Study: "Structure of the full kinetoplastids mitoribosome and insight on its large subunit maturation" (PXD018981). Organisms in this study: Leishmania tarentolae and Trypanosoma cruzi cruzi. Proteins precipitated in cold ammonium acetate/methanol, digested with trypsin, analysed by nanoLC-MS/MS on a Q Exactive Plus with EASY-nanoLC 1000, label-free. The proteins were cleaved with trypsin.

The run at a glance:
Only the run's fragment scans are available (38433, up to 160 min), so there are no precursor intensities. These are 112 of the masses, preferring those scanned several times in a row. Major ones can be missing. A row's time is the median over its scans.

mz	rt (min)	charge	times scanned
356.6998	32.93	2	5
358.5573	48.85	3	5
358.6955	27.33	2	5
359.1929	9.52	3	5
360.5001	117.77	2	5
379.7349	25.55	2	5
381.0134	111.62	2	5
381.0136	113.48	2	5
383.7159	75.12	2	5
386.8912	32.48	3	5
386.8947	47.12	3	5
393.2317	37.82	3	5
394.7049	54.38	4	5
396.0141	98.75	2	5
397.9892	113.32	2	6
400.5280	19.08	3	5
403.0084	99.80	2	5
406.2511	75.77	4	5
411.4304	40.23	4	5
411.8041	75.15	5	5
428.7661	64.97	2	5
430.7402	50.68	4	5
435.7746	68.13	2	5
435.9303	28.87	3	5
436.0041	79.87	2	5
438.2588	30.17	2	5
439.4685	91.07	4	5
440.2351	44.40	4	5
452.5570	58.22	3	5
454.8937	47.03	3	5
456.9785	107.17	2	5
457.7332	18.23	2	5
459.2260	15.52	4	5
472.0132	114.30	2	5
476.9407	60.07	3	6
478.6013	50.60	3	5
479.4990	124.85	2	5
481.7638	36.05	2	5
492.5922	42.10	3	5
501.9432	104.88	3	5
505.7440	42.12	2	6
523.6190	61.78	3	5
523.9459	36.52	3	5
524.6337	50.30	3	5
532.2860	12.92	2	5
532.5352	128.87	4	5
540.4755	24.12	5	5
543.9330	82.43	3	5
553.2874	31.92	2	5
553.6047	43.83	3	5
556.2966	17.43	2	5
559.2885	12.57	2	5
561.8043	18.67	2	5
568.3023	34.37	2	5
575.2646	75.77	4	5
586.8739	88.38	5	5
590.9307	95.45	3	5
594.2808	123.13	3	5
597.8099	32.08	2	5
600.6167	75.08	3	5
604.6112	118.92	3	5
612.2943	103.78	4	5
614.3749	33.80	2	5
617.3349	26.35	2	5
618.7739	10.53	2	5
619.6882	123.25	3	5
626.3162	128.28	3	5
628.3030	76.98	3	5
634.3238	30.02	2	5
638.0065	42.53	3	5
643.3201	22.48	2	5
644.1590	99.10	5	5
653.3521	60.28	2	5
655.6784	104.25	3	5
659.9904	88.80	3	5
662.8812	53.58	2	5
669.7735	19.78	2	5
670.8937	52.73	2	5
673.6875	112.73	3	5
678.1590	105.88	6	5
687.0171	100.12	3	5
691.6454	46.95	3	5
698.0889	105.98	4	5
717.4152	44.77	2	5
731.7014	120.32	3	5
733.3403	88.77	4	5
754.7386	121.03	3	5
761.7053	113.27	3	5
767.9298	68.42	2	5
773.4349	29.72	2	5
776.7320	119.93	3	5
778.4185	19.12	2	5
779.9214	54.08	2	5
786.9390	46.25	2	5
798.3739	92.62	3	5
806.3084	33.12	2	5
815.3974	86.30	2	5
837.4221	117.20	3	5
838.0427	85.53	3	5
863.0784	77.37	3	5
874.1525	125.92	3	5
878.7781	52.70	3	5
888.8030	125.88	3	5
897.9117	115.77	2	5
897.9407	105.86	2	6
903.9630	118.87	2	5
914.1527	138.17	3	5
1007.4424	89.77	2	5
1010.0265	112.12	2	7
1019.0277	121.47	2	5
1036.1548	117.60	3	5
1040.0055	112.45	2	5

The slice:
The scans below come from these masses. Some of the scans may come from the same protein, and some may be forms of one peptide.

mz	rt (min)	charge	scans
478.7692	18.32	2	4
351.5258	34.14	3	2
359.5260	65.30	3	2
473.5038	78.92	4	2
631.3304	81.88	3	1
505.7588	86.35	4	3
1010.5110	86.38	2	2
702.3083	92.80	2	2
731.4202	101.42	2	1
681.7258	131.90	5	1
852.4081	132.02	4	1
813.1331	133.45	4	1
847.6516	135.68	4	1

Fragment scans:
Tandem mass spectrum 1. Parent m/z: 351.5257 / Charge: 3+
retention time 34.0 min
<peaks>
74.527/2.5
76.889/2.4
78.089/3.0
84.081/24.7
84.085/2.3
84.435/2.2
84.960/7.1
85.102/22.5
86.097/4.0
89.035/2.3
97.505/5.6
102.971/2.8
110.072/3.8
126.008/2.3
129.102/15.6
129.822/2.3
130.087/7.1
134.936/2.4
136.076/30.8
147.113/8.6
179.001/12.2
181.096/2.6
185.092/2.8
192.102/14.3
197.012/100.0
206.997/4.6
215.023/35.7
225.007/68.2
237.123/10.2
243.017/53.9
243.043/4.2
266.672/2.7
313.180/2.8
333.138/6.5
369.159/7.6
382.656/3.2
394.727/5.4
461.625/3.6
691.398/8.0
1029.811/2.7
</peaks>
Candidates, best first: none found

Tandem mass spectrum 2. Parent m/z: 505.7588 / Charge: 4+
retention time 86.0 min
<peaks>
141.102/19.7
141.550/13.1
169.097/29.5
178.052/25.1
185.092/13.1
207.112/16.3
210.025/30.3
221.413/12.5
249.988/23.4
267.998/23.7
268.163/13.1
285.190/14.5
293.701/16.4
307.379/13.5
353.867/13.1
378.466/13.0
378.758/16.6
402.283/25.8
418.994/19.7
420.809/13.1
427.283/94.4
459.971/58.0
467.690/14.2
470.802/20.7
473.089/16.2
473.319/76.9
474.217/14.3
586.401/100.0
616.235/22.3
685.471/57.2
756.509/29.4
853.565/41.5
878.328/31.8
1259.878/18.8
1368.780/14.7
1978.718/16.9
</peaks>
Candidates, best first:
* YAEHDFDTTSPAVLAVKR, 0.99
From: Uncharacterized protein (LtaPh_2005600, A0A640KEI6, Leishmania tarentolae)
Annotation: y5 at 586.401 | y8^2 at 427.283 | y4 at 473.319 | y6 at 685.471 | y8 at 853.565 | b7 at 878.328 | internal PA at 169.097 | y7 at 756.509 | y3 at 402.283 | b5 at 616.235 | y9^2 at 470.802 | internal PA-CO at 141.102 | y7^2 at 378.758 | y5^2 at 293.701 | a2 at 207.112 | y8^3 at 285.190 | internal PAV at 268.163 | internal SP at 185.092

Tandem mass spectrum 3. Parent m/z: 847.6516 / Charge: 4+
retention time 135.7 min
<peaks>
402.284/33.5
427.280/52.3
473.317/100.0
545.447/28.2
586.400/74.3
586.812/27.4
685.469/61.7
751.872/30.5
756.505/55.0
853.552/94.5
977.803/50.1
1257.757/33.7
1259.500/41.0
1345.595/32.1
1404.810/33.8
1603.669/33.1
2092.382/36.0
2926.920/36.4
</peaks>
Compared with scan 2, this peptide measures about 1367.57 Da heavier. Shared peaks include that scan's y3, y4, y5, y6, y7, y8 and y8^2.
Candidates, best first:
* (-17.03)-QFAQEAMYMERYAEHDFDTTSPAVLAVKR, 0.90
From: Uncharacterized protein (LtaPh_2005600, A0A640KEI6, Leishmania tarentolae)
Annotation: y4 at 473.317 | y8 at 853.552 | y5 at 586.400 | y6 at 685.469 | y7 at 756.505 | y8^2 at 427.280 | b21-NH3^2 at 1259.500 | y3 at 402.284

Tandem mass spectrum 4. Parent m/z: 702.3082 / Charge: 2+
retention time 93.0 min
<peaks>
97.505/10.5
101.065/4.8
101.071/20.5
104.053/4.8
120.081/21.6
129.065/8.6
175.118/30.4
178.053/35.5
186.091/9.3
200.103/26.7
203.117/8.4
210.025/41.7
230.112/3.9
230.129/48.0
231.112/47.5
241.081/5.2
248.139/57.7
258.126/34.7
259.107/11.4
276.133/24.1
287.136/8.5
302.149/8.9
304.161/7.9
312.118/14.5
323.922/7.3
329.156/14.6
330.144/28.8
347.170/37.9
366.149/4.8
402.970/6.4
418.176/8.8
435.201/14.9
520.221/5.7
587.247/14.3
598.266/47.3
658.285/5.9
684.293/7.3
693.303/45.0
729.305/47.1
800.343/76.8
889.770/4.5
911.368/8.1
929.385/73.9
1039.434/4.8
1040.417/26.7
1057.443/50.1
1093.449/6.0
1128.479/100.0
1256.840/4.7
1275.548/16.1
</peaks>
Candidates, best first:
* QFAQEAMYMER, 0.99
From: Uncharacterized protein (LtaPh_2005600, A0A640KEI6, Leishmania tarentolae)
Annotation: y9 at 1128.479 | y6 at 800.343 | y7 at 929.385 | a2 at 248.139 | y8 at 1057.443 | y4 at 598.266 | y5 at 729.305 | precursor-H2O^2 at 693.303 | b3 at 347.170 | b2-H2O at 258.126 | y1 at 175.118 | b3-NH3 at 330.144 | internal AQ at 200.103 | y8-NH3 at 1040.417 | b2 at 276.133 | immonium F at 120.081 | a1 at 101.071 | y10 at 1275.548 | y3 at 435.201 | b5-NH3 at 587.247 | b2-NH3 at 259.107 | y3-NH3 at 418.176 | y2-NH3 at 287.136 | y7-H2O at 911.368 | y2 at 304.161 | b6-NH3 at 658.285 | y8-H2O^2 at 520.221 | internal AMY at 366.149 | y8-H2O at 1039.434 | immonium M at 104.053

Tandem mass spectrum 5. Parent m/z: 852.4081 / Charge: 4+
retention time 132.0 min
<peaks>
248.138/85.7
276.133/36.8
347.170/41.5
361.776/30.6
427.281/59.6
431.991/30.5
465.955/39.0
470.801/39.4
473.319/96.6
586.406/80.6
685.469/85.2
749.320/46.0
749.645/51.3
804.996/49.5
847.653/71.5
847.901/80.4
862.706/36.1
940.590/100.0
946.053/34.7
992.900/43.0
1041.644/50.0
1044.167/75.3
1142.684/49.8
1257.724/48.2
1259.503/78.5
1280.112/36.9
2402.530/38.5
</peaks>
Candidates, best first:
* QFAQEAMYMERYAEHDFDTTSPAVLAVKR isolated at M+2, 0.90
From: Uncharacterized protein (LtaPh_2005600, A0A640KEI6, Leishmania tarentolae)
Annotation: y9 at 940.590 | y4 at 473.319 | a2 at 248.138 | y6 at 685.469 | y5 at 586.406 | precursor-NH3^4 iso1 at 847.901 | precursor-NH3^4 at 847.653 | y8^2 at 427.281 | y10 at 1041.644 | y11 at 1142.684 | y12 at 1257.724 | b3 at 347.170 | y9^2 at 470.801 | b2 at 276.133

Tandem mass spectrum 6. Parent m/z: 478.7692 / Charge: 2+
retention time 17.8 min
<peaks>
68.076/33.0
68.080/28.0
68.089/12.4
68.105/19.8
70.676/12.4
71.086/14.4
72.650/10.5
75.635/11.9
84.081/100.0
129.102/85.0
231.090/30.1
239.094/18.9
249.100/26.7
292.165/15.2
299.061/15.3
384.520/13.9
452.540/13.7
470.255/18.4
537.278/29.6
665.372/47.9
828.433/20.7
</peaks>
Candidates, best first:
* KYKQYAR, 0.99
From: Uncharacterized protein (LtaPh_2409100, A0A640KI98, Leishmania tarentolae)
Annotation: immonium K-NH3 at 84.081 | y5 at 665.372 | y4 at 537.278 | y6 at 828.433 | precursor-NH3^2 at 470.255 | b2 at 292.165

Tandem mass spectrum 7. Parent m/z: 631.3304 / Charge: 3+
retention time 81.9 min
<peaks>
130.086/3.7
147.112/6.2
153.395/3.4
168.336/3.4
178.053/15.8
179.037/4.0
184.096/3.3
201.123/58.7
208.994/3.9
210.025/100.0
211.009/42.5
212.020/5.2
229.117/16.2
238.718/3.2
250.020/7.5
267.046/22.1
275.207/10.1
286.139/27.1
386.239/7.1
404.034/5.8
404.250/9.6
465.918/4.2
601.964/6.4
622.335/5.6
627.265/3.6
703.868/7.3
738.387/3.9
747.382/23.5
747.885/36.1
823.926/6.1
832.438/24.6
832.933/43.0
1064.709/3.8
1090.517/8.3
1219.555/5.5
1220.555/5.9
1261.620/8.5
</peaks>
Candidates, best first:
* DLGLSYTRPLQEN(+0.98)EKK, 0.95
From: Uncharacterized protein (LtaPh_2005600, A0A640KEI6, Leishmania tarentolae)
Annotation: a2 at 201.123 | y14^2 iso1 at 832.933 | y12^2 iso1 at 747.885 | b3 at 286.139 | y14^2 at 832.438 | y12^2 at 747.382 | b2 at 229.117 | y2 at 275.207 | y3 at 404.250 | y11^2 at 703.868 | y3-H2O at 386.239 | y1 at 147.112 | y14-NH3^2 at 823.926 | y10^2 at 622.335 | y1-NH3 at 130.086

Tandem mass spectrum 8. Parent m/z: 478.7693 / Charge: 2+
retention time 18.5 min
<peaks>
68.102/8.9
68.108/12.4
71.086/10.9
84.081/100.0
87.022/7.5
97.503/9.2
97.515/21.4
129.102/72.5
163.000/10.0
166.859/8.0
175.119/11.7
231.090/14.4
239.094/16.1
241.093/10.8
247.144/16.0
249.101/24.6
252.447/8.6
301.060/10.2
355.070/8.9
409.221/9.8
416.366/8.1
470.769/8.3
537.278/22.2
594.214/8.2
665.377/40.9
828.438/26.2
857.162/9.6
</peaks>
Same precursor as scan 6. The peaks in common include scan 6's y4, y5 and y6.
Candidates, best first:
* KYKQYAR, 0.99
From: Uncharacterized protein (LtaPh_2409100, A0A640KI98, Leishmania tarentolae)
Annotation: immonium K-NH3 at 84.081 | y5 at 665.377 | y6 at 828.438 | y4 at 537.278 | y1 at 175.119 | y3 at 409.221

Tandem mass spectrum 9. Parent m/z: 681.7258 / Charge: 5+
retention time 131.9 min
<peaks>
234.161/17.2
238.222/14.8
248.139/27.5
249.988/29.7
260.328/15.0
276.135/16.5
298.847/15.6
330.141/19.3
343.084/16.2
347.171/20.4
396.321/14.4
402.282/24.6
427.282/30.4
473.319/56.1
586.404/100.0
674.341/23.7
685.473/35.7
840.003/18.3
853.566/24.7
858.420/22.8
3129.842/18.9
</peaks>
Compared with scan 3, the neutral mass is about 17.02 Da heavier. Shared peaks include that scan's y3, y4, y5, y6, y8 and y8^2.
Candidates, best first:
* QFAQEAMYMERYAEHDFDTTSPAVLAVKR, 0.90
From: Uncharacterized protein (LtaPh_2005600, A0A640KEI6, Leishmania tarentolae)
Annotation: y5 at 586.404 | y4 at 473.319 | y6 at 685.473 | y8^2 at 427.282 | a2 at 248.139 | y8 at 853.566 | y3 at 402.282 | b3 at 347.171 | b3-NH3 at 330.141 | b2 at 276.135

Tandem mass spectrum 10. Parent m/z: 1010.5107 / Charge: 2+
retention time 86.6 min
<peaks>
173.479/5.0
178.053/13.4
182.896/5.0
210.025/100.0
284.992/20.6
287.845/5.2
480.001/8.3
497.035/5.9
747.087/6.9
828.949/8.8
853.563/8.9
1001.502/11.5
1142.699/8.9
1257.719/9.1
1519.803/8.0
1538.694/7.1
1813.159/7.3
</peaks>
Candidates, best first:
* YAEHDFDTTSPAVLAVKR, 0.90
From: Uncharacterized protein (LtaPh_2005600, A0A640KEI6, Leishmania tarentolae)
Annotation: precursor-H2O^2 at 1001.502 | y12 at 1257.719 | y11 at 1142.699 | y8 at 853.563 | y15^2 at 828.949 | y14 at 1519.803

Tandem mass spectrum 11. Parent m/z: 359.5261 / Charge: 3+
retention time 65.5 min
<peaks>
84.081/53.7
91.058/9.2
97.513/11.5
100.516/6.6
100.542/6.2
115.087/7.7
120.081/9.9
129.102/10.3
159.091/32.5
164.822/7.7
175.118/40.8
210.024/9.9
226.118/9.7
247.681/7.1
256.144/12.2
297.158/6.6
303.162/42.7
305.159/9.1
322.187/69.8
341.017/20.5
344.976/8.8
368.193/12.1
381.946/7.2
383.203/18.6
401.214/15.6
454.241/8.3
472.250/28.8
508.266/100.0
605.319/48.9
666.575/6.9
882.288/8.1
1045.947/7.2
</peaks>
Candidates, best first:
* NKGTAPWFR, 0.99
From: Uncharacterized protein (LtaPh_2409100, A0A640KI98, Leishmania tarentolae)
Annotation: y3 at 508.266 | y2 at 322.187 | immonium K-NH3 at 84.081 | y4 at 605.319 | y4^2 at 303.162 | y1 at 175.118 | immonium W at 159.091 | b5 at 472.250 | b4-H2O at 383.203 | b4 at 401.214 | immonium F at 120.081 | b2-NH3 at 226.118 | y2-NH3 at 305.159 | b5-H2O at 454.241

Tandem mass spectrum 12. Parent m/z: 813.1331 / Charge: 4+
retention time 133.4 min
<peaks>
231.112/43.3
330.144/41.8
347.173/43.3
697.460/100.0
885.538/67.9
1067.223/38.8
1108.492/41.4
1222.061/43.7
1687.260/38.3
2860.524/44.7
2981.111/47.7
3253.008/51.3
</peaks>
Candidates, best first:
* QFAQEAMYMERYAEHDFDTTSPAVLAVK isolated at M+1, 0.60
* another sequence or form, 0.40
From: Uncharacterized protein (LtaPh_2005600, A0A640KEI6, Leishmania tarentolae), if the peptide is right
Annotation: y7 at 697.460 | y9 at 885.538 | y21^2 at 1222.061 | b3 at 347.173 | b3-NH3 at 330.144

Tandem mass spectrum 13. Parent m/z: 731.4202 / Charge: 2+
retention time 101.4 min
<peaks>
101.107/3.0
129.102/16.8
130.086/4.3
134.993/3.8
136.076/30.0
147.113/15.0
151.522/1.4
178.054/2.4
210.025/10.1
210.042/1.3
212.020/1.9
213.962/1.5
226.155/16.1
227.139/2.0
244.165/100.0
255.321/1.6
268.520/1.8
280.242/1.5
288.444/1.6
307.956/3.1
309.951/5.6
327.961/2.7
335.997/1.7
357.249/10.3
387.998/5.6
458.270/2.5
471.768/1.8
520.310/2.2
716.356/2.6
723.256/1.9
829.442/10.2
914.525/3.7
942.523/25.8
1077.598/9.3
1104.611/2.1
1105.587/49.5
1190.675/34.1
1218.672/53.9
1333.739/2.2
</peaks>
Candidates, best first:
* SLTREELLYLPK, 0.99
From: Uncharacterized protein (LtaPh_2409100, A0A640KI98, Leishmania tarentolae)
Annotation: y2 at 244.165 | b10 at 1218.672 | b9 at 1105.587 | a10 at 1190.675 | immonium Y at 136.076 | b8 at 942.523 | y1-H2O at 129.102 | y2-H2O at 226.155 | y1 at 147.113 | y3 at 357.249 | b7 at 829.442 | a9 at 1077.598 | y1-NH3 at 130.086 | a8 at 914.525 | immonium K at 101.107 | b6 at 716.356 | b4 at 458.270 | y4 at 520.310 | y2-NH3 at 227.139 | b8^2 at 471.768

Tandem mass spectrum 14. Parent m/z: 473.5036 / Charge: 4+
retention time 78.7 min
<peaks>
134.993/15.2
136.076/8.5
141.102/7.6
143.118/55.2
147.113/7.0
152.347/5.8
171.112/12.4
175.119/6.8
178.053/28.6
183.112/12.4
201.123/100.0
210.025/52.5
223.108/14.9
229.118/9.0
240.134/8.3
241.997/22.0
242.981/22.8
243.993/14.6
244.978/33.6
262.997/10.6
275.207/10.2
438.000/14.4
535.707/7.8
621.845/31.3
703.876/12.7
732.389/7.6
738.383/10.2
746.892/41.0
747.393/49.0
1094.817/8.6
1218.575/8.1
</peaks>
Relative to scan 7, the neutral mass is about 0.98 Da lighter. Shared peaks include scan 7's b2, y1 and y2. Moved by the same mass, divided by the ion's charge: scan 7's y10^2 to 621.845, y12^2 to 746.892.
Candidates, best first:
* DLGLSYTRPLQENEKK, 0.90
From: Uncharacterized protein (LtaPh_2005600, A0A640KEI6, Leishmania tarentolae)
Annotation: a2 at 201.123 | y12^2 iso1 at 747.393 | y12^2 at 746.892 | y10^2 at 621.845 | y12-NH3^2 at 738.383 | y2 at 275.207 | b2 at 229.118 | immonium Y at 136.076 | y1 at 147.113

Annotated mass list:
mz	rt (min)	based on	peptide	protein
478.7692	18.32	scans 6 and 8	KYKQYAR	Uncharacterized protein (A0A640KI98)
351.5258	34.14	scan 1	unknown	-
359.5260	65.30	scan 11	NKGTAPWFR	Uncharacterized protein (A0A640KI98)
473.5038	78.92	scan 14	DLGLSYTRPLQENEKK	Uncharacterized protein (A0A640KEI6)
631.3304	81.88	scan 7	DLGLSYTRPLQEN(+0.98)EKK	Uncharacterized protein (A0A640KEI6)
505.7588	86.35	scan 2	YAEHDFDTTSPAVLAVKR	Uncharacterized protein (A0A640KEI6)
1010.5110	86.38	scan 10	YAEHDFDTTSPAVLAVKR	Uncharacterized protein (A0A640KEI6)
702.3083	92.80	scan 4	QFAQEAMYMER	Uncharacterized protein (A0A640KEI6)
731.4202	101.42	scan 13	SLTREELLYLPK	Uncharacterized protein (A0A640KI98)
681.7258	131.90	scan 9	QFAQEAMYMERYAEHDFDTTSPAVLAVKR	Uncharacterized protein (A0A640KEI6)
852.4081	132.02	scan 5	QFAQEAMYMERYAEHDFDTTSPAVLAVKR isolated at M+2	Uncharacterized protein (A0A640KEI6)
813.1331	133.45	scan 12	QFAQEAMYMERYAEHDFDTTSPAVLAVK isolated at M+1 (uncertain)	Uncharacterized protein (A0A640KEI6), if the peptide is right
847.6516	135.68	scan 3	(-17.03)-QFAQEAMYMERYAEHDFDTTSPAVLAVKR	Uncharacterized protein (A0A640KEI6)

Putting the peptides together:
- Scans 2, 3, 4, 5, 7, 9, 10 and 14: 4 peptides of Uncharacterized protein (LtaPh_2005600, A0A640KEI6, Leishmania tarentolae). These scans cover residues 200-228 and 340-355 of its 429 residues. Scan 12 may belong here too.
- Scans 6, 8, 11 and 13: 3 peptides of Uncharacterized protein (LtaPh_2409100, A0A640KI98, Leishmania tarentolae). These scans cover residues 96-104, 258-269 and 758-764 of its 811 residues.